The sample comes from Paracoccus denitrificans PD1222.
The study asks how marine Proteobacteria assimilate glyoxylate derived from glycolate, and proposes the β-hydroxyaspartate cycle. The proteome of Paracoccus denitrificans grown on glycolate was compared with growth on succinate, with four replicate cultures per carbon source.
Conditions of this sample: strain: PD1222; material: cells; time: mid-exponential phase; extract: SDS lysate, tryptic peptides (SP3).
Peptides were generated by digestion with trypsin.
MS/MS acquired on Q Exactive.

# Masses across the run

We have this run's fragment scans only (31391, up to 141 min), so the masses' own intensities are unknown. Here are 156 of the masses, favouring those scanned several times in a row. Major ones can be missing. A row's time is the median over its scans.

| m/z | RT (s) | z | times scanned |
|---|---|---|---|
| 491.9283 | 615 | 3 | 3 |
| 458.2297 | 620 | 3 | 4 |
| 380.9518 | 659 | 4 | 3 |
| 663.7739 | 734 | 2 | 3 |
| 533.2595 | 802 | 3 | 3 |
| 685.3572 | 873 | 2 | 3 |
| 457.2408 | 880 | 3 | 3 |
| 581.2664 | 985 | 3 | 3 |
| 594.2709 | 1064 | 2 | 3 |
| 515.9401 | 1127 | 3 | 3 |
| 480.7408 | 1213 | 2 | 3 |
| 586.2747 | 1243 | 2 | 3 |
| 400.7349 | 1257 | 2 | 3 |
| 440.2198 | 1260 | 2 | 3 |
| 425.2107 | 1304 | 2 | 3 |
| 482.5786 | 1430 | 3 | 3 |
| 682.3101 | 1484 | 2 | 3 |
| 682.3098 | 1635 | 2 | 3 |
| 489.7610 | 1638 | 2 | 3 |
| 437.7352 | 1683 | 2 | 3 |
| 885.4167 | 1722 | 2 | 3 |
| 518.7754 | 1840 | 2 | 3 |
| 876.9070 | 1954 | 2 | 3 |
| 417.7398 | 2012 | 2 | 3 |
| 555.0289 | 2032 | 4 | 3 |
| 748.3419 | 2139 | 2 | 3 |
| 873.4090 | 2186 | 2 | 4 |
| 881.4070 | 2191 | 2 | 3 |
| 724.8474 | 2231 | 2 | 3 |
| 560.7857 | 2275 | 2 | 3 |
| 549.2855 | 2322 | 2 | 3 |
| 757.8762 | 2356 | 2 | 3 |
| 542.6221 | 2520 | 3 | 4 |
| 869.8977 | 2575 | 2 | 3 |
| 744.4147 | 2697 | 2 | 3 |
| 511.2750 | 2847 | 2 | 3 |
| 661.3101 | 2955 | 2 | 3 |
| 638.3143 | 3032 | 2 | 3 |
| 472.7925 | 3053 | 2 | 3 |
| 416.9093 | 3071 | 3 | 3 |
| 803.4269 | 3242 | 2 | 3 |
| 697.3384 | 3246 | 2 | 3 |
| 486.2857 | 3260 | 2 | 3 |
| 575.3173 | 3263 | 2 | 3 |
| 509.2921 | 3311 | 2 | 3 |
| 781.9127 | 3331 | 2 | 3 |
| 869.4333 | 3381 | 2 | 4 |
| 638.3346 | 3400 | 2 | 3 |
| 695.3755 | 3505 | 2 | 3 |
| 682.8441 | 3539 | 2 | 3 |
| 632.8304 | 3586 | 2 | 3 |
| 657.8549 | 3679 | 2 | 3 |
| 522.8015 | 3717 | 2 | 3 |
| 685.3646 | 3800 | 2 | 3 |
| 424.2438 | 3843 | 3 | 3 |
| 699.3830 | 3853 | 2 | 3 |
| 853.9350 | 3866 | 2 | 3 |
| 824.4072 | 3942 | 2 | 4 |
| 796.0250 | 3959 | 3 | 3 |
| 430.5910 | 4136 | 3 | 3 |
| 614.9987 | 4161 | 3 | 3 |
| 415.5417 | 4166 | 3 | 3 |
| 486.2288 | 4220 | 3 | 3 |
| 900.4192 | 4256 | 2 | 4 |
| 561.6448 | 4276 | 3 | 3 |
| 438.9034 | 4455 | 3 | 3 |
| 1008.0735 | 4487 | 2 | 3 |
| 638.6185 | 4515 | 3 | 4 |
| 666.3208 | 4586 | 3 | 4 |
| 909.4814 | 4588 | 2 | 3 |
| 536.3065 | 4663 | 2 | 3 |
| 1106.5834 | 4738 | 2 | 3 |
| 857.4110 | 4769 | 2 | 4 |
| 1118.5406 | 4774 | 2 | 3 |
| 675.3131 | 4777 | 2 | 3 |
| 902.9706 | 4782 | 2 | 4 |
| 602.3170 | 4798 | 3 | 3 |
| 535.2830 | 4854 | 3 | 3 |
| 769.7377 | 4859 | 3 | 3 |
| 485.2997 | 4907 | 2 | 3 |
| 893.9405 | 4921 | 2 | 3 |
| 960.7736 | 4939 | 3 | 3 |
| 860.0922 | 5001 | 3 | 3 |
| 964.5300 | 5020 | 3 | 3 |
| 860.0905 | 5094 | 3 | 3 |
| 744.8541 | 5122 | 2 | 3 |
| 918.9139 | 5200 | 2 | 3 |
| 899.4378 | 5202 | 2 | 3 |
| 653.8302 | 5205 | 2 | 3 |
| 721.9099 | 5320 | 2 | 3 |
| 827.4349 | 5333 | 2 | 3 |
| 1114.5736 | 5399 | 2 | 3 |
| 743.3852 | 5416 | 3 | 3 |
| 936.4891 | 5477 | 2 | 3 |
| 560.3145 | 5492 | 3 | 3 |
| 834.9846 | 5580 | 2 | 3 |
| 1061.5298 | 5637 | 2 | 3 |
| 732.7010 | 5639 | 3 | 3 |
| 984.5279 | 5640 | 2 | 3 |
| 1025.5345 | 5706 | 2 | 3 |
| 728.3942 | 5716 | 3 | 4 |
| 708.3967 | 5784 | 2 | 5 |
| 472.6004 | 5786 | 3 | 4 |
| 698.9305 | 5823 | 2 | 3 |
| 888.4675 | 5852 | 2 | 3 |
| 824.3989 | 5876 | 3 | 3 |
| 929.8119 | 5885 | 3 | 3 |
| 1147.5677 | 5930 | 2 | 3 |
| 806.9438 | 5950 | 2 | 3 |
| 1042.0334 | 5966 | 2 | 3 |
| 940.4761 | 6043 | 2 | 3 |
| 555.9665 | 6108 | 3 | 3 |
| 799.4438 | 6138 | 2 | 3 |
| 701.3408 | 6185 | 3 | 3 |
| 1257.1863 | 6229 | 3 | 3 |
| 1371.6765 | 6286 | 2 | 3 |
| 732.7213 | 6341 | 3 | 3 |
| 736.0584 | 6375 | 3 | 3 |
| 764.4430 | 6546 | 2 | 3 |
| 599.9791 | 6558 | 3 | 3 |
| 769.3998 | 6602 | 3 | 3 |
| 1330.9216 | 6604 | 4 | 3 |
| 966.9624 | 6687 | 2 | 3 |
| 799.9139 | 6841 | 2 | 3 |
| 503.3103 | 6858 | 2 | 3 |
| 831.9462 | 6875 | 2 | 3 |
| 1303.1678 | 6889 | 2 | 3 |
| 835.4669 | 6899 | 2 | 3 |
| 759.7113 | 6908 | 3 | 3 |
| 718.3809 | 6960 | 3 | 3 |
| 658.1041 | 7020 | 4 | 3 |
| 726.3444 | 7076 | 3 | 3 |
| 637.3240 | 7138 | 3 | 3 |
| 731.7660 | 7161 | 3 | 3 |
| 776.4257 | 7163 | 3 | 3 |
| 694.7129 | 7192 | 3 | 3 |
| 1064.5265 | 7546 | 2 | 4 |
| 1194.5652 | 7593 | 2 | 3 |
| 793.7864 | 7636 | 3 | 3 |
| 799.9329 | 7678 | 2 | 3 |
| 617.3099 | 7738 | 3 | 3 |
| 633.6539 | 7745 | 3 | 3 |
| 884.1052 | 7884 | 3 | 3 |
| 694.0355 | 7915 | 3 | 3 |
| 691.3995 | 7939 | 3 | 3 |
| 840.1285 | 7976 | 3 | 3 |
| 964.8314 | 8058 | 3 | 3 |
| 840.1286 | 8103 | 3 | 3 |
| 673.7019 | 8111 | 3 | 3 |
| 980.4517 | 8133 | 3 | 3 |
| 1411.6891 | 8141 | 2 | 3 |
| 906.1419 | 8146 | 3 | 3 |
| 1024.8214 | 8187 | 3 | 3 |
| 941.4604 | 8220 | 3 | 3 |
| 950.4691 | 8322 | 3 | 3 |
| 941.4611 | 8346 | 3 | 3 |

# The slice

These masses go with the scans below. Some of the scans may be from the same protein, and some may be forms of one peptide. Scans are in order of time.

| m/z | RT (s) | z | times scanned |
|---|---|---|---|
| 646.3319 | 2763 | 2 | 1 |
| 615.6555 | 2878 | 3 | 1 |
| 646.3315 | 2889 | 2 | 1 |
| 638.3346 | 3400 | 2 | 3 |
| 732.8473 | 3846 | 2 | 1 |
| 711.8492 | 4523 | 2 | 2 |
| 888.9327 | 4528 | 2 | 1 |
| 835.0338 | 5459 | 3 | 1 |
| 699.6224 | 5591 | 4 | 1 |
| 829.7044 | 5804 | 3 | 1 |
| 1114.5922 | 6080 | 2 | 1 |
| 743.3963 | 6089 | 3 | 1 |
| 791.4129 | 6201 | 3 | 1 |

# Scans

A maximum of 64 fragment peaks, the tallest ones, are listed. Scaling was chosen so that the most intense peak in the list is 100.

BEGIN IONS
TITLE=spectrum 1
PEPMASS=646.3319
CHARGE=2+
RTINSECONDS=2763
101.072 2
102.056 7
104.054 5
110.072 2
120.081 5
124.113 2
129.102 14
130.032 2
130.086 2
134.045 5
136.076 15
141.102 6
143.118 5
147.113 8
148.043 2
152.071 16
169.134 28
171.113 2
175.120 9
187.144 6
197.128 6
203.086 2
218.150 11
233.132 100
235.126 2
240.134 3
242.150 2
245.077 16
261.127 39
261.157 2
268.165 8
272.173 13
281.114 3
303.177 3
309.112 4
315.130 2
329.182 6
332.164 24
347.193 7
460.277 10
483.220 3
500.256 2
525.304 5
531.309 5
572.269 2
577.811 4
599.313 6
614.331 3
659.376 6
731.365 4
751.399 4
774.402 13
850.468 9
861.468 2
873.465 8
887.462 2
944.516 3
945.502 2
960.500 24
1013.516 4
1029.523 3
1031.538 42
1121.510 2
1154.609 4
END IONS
Assignments: {"immonium Q": 101.072, "immonium E": 102.056, "immonium M": 104.054, "y1-H2O": 129.102, "y1-NH3": 130.086, "y1": 147.113, "b2-CH4SO": 197.128, "y2": 218.150, "a2": 233.132, "b2": 261.127, "b3-CH4SO": 268.165, "int DQA": 315.130, "y3-H2O": 329.182, "b3": 332.164, "y3": 347.193, "y4": 460.277, "b5-H2O": 500.256, "y5": 531.309, "precursor-CH4SO++": 614.331, "y6": 659.376, "y7": 774.402, "y8": 873.465, "y9": 960.500, "y10": 1031.538}
Match: M[Oxidation]IASVDQALEAK
Estimated probability: 99%
Protein: Ribosome-recycling factor (frr, A1B966)

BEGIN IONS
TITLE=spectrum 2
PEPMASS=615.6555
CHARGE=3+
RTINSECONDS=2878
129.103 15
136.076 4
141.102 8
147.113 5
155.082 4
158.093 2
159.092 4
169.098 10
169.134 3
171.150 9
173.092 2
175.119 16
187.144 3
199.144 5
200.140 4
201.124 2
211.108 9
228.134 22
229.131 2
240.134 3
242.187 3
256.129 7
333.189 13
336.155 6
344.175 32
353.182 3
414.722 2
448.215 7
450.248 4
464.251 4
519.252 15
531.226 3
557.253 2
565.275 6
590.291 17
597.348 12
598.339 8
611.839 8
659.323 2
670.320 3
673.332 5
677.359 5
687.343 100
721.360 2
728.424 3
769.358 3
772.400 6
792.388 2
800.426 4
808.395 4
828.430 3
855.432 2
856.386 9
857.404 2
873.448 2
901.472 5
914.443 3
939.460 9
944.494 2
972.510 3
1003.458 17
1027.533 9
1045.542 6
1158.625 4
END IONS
Assignments: {"int PA-CO": 141.102, "int TA-H2O": 155.082, "y1-NH3": 158.093, "int PA": 169.098, "int TA": 173.092, "y1": 175.119, "int VT": 201.124, "y2-NH3": 229.131, "int PAA": 240.134, "b2": 242.187, "y3": 333.189, "y7++": 344.175, "y4": 448.215, "y5": 519.252, "y6": 590.291, "y7-NH3": 670.320, "b6": 673.332, "y7": 687.343, "b7": 772.400, "y8": 800.426, "b8-H2O": 855.432, "b8": 873.448, "y9": 901.472, "b9": 944.494, "y10": 972.510, "b10-H2O": 1027.533, "b10": 1045.542, "b11": 1158.625}
Match: IKDGMQVTATLPAADSAR
Estimated probability: 99%
Protein: Thiol:disulfide interchange protein DsbD N-terminal domain-containing protein (Pden_0437, A1AZ57)
Likely co-fragmented peptide: VQFSSAM[Oxidation]GPYK/2 at m/z 615.80, with y1 147.113, b2 228.134, y4 464.251, y7 769.358, y8 856.386, y9 1003.458

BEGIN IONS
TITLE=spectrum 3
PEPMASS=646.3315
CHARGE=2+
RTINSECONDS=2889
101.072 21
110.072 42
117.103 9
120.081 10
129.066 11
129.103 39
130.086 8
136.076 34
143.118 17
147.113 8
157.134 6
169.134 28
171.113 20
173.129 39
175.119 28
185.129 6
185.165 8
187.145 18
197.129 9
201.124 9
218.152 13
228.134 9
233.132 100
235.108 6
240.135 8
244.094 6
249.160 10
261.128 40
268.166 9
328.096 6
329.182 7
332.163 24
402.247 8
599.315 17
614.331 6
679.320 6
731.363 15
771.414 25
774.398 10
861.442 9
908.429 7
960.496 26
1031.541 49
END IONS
The same precursor as scan 1, but 2 min later. The peaks in common include scan 1's b2, b3, y1, y2, y7, y9 and y10.
Assignments: {"immonium Q": 101.072, "y1-H2O": 129.103, "y1-NH3": 130.086, "y1": 147.113, "b2-CH4SO": 197.129, "y2-NH3": 201.124, "y2": 218.152, "a2": 233.132, "b2": 261.128, "b3-CH4SO": 268.166, "y3-H2O": 329.182, "b3": 332.163, "precursor-CH4SO++": 614.331, "y7": 774.398, "y9": 960.496, "y10": 1031.541}
Match: M[Oxidation]IASVDQALEAK
Estimated probability: 90%
Protein: Ribosome-recycling factor (frr, A1B966)

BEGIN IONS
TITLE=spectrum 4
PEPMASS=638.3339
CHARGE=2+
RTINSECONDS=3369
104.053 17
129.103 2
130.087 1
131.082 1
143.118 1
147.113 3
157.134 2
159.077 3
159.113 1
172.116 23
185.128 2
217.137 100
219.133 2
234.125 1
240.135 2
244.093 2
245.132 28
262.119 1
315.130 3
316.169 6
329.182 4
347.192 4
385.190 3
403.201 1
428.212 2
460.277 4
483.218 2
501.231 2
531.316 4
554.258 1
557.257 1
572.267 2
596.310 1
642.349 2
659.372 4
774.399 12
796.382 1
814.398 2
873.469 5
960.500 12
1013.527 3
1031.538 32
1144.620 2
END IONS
Against scan 3, this peptide measures about 16.00 Da lighter. The peaks in common include scan 3's y1, y7, y9 and y10. Moved by the same mass: scan 3's b2 to 245.132, b3 to 316.169.
Assignments: {"immonium M": 104.053, "y1-H2O": 129.103, "y1-NH3": 130.087, "int AS-CO": 131.082, "y1": 147.113, "int IA-CO": 157.134, "int AS": 159.077, "int IA": 185.128, "a2": 217.137, "int DQ": 244.093, "b2": 245.132, "int DQA": 315.130, "b3": 316.169, "y3-H2O": 329.182, "y3": 347.192, "b4-H2O": 385.190, "b4": 403.201, "int DQAL": 428.212, "y4": 460.277, "y5": 531.316, "y6-NH3": 642.349, "y6": 659.372, "y7": 774.399, "y8": 873.469, "y9": 960.500, "y10-H2O": 1013.527, "y10": 1031.538, "y11": 1144.620}
Match: MIASVDQALEAK
Estimated probability: 99%
Protein: Ribosome-recycling factor (frr, A1B966)

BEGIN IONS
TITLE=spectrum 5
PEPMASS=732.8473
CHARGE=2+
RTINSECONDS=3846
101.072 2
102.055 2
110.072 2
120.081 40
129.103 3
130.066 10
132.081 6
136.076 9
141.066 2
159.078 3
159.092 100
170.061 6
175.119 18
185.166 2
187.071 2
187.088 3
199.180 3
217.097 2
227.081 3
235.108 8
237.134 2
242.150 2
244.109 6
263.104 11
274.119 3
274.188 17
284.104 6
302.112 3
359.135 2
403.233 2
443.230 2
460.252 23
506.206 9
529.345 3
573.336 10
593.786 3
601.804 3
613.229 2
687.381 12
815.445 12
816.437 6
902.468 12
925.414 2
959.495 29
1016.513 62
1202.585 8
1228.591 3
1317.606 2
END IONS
Assignments: {"immonium Q": 101.072, "immonium E": 102.055, "immonium F": 120.081, "int GE-CO": 159.078, "immonium W": 159.092, "y1": 175.119, "int GE": 187.071, "a2": 235.108, "int WG": 244.109, "b2": 263.104, "int DW-CO": 274.119, "y2": 274.188, "int DW": 302.112, "int DWG": 359.135, "y3": 403.233, "y4-NH3": 443.230, "y4": 460.252, "b4": 506.206, "y5": 573.336, "y11++": 601.804, "y6": 687.381, "y7": 815.445, "y8": 902.468, "y9": 959.495, "y10": 1016.513, "y11": 1202.585}
Match: FDWGGSQNLGEVR
Estimated probability: 99%
Protein: Thiol:disulfide interchange protein DsbD N-terminal domain-containing protein (Pden_0437, A1AZ57)

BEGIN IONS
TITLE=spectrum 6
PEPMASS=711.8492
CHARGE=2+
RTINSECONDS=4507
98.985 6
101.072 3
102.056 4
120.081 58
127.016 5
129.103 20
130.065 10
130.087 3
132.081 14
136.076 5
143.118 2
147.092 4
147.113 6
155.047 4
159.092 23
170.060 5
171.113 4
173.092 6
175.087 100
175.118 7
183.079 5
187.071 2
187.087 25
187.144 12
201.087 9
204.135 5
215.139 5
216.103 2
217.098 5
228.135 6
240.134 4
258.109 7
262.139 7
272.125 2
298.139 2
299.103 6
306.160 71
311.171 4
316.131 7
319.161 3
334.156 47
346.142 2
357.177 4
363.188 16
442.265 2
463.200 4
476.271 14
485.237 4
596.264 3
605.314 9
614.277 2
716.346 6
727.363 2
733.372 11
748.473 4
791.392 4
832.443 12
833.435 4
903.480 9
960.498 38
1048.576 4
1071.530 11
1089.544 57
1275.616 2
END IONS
Assignments: {"immonium Q": 101.072, "immonium E": 102.056, "immonium F": 120.081, "y1-H2O": 129.103, "y1-NH3": 130.087, "int AV-CO": 143.118, "y1": 147.113, "immonium W": 159.092, "int AV": 171.113, "int EG": 187.071, "int LT-CO": 187.144, "int LT": 215.139, "int VQ": 228.135, "int QE": 258.109, "y2": 262.139, "a2": 306.160, "int WE": 316.131, "b2": 334.156, "int VQE": 357.177, "y3": 363.188, "b3": 463.200, "y4": 476.271, "y5": 605.314, "y6-NH3": 716.346, "y6": 733.372, "y7": 832.443, "y8": 903.480, "y9": 960.498, "y10-H2O": 1071.530, "y10": 1089.544, "y11": 1275.616}
Match: FWEGAVQELTDK
Estimated probability: 99%
Protein: Ribosome-recycling factor (frr, A1B966)

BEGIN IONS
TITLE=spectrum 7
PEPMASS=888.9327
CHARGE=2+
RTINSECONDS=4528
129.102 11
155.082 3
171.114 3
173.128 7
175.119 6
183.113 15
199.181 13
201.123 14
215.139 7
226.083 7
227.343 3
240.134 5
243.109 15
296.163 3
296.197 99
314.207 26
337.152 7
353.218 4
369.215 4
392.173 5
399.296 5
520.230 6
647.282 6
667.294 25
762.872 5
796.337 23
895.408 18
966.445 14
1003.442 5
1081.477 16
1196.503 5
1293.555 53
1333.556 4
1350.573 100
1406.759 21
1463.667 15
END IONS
Assignments: {"int GP": 155.082, "int IG": 171.114, "a2": 173.128, "y1": 175.119, "b2-H2O": 183.113, "b2": 201.123, "int TL": 215.139, "b3-H2O": 296.197, "b3": 314.207, "y3": 392.173, "y4": 520.230, "y11++": 647.282, "y5": 667.294, "y6": 796.337, "y7": 895.408, "y8": 966.445, "y9": 1081.477, "y10": 1196.503, "y11": 1293.555, "y12-NH3": 1333.556, "y12": 1350.573, "y13": 1463.667}
Match: VTLIGPDDAVEFQGC[Carbamidomethyl]R
Estimated probability: 99%
Protein: Thiol:disulfide interchange protein DsbD N-terminal domain-containing protein (Pden_0437, A1AZ57)

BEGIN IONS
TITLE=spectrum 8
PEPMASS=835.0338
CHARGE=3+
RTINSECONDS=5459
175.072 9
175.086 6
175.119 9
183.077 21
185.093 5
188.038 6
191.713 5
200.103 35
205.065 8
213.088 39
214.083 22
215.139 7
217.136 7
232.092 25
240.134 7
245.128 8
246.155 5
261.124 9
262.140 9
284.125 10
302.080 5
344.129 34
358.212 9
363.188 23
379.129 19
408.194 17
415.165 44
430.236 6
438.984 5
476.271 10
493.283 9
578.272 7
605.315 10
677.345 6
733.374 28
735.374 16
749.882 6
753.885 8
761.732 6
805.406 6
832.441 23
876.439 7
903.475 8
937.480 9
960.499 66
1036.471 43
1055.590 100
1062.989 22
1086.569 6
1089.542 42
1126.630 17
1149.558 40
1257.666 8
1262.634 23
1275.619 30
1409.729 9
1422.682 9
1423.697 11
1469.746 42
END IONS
Relative to scan 6, the neutral mass is about 1080.40 Da heavier. Shared peaks include scan 6's y4, y5, y6, y7, y8, y9, y10 and y11.
Assignments: {"b2": 175.072, "b3-H2O": 214.083, "b3": 232.092, "y2": 262.140, "y3": 363.188, "b4": 379.129, "y4": 476.271, "y5": 605.315, "y6": 733.374, "y7": 832.441, "y8": 903.475, "y9": 960.499, "y18++": 1062.989, "y10": 1089.542, "y11": 1275.619, "y12": 1422.682, "y12 isotope": 1423.697}
Match: SSGM[Oxidation]SEDDQKFWEGAVQELTDK
Estimated probability: 99%
Protein: Ribosome-recycling factor (frr, A1B966)

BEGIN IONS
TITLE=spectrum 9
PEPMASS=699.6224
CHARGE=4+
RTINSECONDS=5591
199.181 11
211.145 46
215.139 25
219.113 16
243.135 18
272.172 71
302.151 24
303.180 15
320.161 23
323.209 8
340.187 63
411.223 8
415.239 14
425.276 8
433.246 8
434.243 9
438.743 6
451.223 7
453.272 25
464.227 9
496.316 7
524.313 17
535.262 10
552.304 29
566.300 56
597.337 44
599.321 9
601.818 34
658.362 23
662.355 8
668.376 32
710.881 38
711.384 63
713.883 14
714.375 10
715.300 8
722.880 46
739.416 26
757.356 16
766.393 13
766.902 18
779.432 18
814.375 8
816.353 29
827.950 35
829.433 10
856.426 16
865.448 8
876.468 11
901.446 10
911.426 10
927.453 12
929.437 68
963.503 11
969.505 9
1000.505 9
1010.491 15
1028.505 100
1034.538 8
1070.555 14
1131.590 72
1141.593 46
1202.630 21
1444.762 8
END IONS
Assignments: {"int LP": 211.145, "b2": 215.139, "int EL": 243.135, "y2": 272.172, "int PIE": 340.187, "int EIAP": 411.223, "y8++": 438.743, "int LPIE": 453.272, "int PASHA": 464.227, "int PASHAA": 535.262, "y16+++": 552.304, "y11++": 566.300, "y5": 597.337, "y12++": 601.818, "y13++": 658.362, "y6": 668.376, "y14-H2O++": 713.883, "y14-NH3++": 714.375, "y14++": 722.880, "y7": 739.416, "y15++": 779.432, "b7": 816.353, "y16++": 827.950, "y8": 876.468, "a8": 901.446, "b8-H2O": 911.426, "b8": 929.437, "y9": 963.503, "a9": 1000.505, "b9-H2O": 1010.491, "b9": 1028.505, "y10": 1034.538, "y11": 1131.590, "b10": 1141.593, "y12": 1202.630, "y14": 1444.762}
Match: TLGYHDELVLPIEIAPASHAAPVEPR
Estimated probability: 99%
Protein: Thiol:disulfide interchange protein DsbD N-terminal domain-containing protein (Pden_0437, A1AZ57)

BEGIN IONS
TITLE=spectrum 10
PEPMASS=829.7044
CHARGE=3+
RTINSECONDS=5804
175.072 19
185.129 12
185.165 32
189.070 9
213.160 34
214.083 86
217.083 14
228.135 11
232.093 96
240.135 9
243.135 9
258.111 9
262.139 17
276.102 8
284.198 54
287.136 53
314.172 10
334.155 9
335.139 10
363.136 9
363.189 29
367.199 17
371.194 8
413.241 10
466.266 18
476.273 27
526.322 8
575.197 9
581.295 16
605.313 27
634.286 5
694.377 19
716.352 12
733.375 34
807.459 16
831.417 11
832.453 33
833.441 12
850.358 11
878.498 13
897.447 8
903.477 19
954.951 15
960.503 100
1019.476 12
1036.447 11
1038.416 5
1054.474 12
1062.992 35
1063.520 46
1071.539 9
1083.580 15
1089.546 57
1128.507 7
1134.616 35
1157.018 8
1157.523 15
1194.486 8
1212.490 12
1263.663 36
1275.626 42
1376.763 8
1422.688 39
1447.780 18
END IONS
Compared with scan 8, the neutral mass is about 15.99 Da lighter. The peaks in common include scan 8's y6, y7, y8, y9, y10, y11, y12 and y18++. Shifted by that mass: that scan's b4 to 363.136.
Assignments: {"b2": 175.072, "int GM": 189.070, "b3-H2O": 214.083, "int SE": 217.083, "int VQ": 228.135, "b3": 232.093, "int EL": 243.135, "int QE": 258.111, "y2": 262.139, "int SGM": 276.102, "int FW": 334.155, "a4": 335.139, "b4": 363.136, "y3": 363.189, "int QEL": 371.194, "y4": 476.273, "y5": 605.313, "y6-NH3": 716.352, "y6": 733.375, "y14-NH3++": 831.417, "y7": 832.453, "y15++": 897.447, "y8": 903.477, "y16++": 954.951, "y9": 960.503, "y17++": 1019.476, "y18-NH3++": 1054.474, "y18++": 1062.992, "y10-H2O": 1071.539, "y10": 1089.546, "y19++": 1128.507, "y20++": 1157.018, "y20++ isotope": 1157.523, "b11-H2O": 1194.486, "b11": 1212.490, "y11": 1275.626, "y12": 1422.688}
Match: SSGMSEDDQKFWEGAVQELTDK
Estimated probability: 99%
Protein: Ribosome-recycling factor (frr, A1B966)
Likely co-fragmented peptide: VIAIEAGQAIIDVGYK/2 at m/z 830.47, with b2 213.160, b3 284.198, y3 367.199, y4 466.266, b5 526.322, y5 581.295, y6 694.377, y7 807.459, y8 878.498, y11 1134.616, y12 1263.663, y14 1447.780

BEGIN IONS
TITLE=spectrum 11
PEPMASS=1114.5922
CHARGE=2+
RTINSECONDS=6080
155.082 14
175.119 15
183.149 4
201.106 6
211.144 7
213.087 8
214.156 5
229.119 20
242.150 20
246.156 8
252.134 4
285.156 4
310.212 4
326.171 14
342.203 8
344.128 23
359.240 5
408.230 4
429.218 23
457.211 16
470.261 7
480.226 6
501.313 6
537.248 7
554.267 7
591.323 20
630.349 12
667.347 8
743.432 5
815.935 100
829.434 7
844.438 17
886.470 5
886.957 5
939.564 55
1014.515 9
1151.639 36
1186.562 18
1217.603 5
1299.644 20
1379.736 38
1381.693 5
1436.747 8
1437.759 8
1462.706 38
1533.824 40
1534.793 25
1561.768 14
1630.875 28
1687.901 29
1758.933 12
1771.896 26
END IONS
Assignments: {"int GP": 155.082, "y1": 175.119, "int PD": 213.087, "int LQ-CO": 214.156, "b2": 229.119, "int LQ": 242.150, "y2": 246.156, "int GPP": 252.134, "int PVI": 310.212, "b3": 342.203, "int MPD": 344.128, "y3": 359.240, "b4": 470.261, "int PPGPM": 480.226, "y5": 501.313, "y6": 630.349, "y7": 743.432, "y16++": 815.935, "y17++": 844.438, "y9": 939.564, "y11": 1151.639, "y13": 1379.736, "y14": 1436.747, "y14 isotope": 1437.759, "y15": 1533.824, "y16": 1630.875, "y17": 1687.901, "y18": 1758.933}
Match: VELQAGPPGPMPDPVIEAAIAR
Estimated probability: 99%
Protein: Thiol:disulfide interchange protein DsbD N-terminal domain-containing protein (Pden_0437, A1AZ57)

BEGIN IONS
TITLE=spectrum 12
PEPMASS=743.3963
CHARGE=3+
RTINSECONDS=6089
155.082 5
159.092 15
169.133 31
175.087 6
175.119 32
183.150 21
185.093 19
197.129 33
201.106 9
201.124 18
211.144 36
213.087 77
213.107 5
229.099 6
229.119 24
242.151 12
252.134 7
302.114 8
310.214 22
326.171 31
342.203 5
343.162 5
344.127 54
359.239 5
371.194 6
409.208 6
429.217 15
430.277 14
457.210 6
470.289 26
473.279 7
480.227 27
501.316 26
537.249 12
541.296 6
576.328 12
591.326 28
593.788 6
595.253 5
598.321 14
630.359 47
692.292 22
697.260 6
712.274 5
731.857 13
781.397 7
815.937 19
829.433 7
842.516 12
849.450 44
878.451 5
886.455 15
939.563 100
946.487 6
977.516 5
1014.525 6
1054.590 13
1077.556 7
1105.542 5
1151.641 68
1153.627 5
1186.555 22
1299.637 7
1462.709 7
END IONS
The same neutral mass as scan 11, in a different charge state and at about the same time. Shared peaks include scan 11's b3, y1, y3, y5, y6, y9, y11 and y16++.
Assignments: {"int GP": 155.082, "int PV-CO": 169.133, "y1": 175.119, "int PD-CO": 185.093, "int PV": 197.129, "a2": 201.124, "int PD": 213.087, "b2": 229.119, "int LQ": 242.151, "int GPP": 252.134, "int PVI": 310.214, "b3": 342.203, "y3": 359.239, "int ELQ": 371.194, "int PDPV": 409.208, "y4": 430.277, "y9++": 470.289, "int PPGPM": 480.227, "y5": 501.316, "b5": 541.296, "y11++": 576.328, "int PGPMPD": 595.253, "b6": 598.321, "y6": 630.359, "y16++": 815.937, "y8": 842.516, "b9": 849.450, "y9": 939.563, "y10": 1054.590, "b11": 1077.556, "y11": 1151.641}
Match: VELQAGPPGPMPDPVIEAAIAR
Estimated probability: 99%
Protein: Thiol:disulfide interchange protein DsbD N-terminal domain-containing protein (Pden_0437, A1AZ57)
Likely co-fragmented peptide: MPDLPLVYLGDNAHTPYGVR/3 at m/z 743.38, with b2 229.099, b3 344.127, b4 457.210, y5 591.326, y7 829.433, y13 1462.709

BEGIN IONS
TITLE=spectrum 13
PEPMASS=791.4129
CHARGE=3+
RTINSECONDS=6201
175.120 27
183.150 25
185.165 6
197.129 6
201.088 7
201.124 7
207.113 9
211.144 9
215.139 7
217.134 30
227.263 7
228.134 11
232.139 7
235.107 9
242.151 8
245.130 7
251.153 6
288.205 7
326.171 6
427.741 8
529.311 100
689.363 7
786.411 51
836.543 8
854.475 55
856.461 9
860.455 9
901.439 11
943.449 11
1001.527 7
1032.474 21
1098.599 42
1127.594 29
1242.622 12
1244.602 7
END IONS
Assignments: {"y1": 175.120, "int PL-CO": 183.150, "b2-H2O": 197.129, "int AE": 201.088, "int SL": 201.124, "int PL": 211.144, "b2": 215.139, "int PF-CO": 217.134, "int VAA": 242.151, "int PF": 245.130, "y2": 288.205, "int PLD": 326.171, "y8++": 427.741, "y5": 529.311, "y8": 854.475, "b8": 860.455, "y10": 1098.599}
Match: LTAQAEFVAASGQPFPLDPGSLR
Estimated probability: 90%
Protein: Thiol:disulfide interchange protein DsbD N-terminal domain-containing protein (Pden_0437, A1AZ57)

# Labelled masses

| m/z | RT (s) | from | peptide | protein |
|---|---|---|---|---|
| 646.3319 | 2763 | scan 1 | M[Oxidation]IASVDQALEAK | frr |
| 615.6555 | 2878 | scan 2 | IKDGMQVTATLPAADSAR | Thiol:disulfide interchange protein DsbD N-terminal domain-containing protein (A1AZ57) |
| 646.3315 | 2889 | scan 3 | M[Oxidation]IASVDQALEAK | frr |
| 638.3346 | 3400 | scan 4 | MIASVDQALEAK | frr |
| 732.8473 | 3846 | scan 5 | FDWGGSQNLGEVR | Thiol:disulfide interchange protein DsbD N-terminal domain-containing protein (A1AZ57) |
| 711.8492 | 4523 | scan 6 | FWEGAVQELTDK | frr |
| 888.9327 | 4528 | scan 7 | VTLIGPDDAVEFQGC[Carbamidomethyl]R | Thiol:disulfide interchange protein DsbD N-terminal domain-containing protein (A1AZ57) |
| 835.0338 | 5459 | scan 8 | SSGM[Oxidation]SEDDQKFWEGAVQELTDK | frr |
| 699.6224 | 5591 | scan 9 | TLGYHDELVLPIEIAPASHAAPVEPR | Thiol:disulfide interchange protein DsbD N-terminal domain-containing protein (A1AZ57) |
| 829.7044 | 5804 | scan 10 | SSGMSEDDQKFWEGAVQELTDK | frr |
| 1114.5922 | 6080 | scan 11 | VELQAGPPGPMPDPVIEAAIAR | Thiol:disulfide interchange protein DsbD N-terminal domain-containing protein (A1AZ57) |
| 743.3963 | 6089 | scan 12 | VELQAGPPGPMPDPVIEAAIAR | Thiol:disulfide interchange protein DsbD N-terminal domain-containing protein (A1AZ57) |
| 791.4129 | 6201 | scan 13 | LTAQAEFVAASGQPFPLDPGSLR | Thiol:disulfide interchange protein DsbD N-terminal domain-containing protein (A1AZ57) |

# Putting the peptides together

- Scans 1, 3, 4, 6, 8 and 10: 3 peptides of Ribosome-recycling factor (frr, A1B966). These scans cover residues 147-180 of its 187 residues.
- Scans 2, 5, 7, 9, 11, 12 and 13: 6 peptides of Thiol:disulfide interchange protein DsbD N-terminal domain-containing protein (Pden_0437, A1AZ57). These scans cover residues 67-79, 95-120, 137-158, 174-191 and 218-256 of its 260 residues.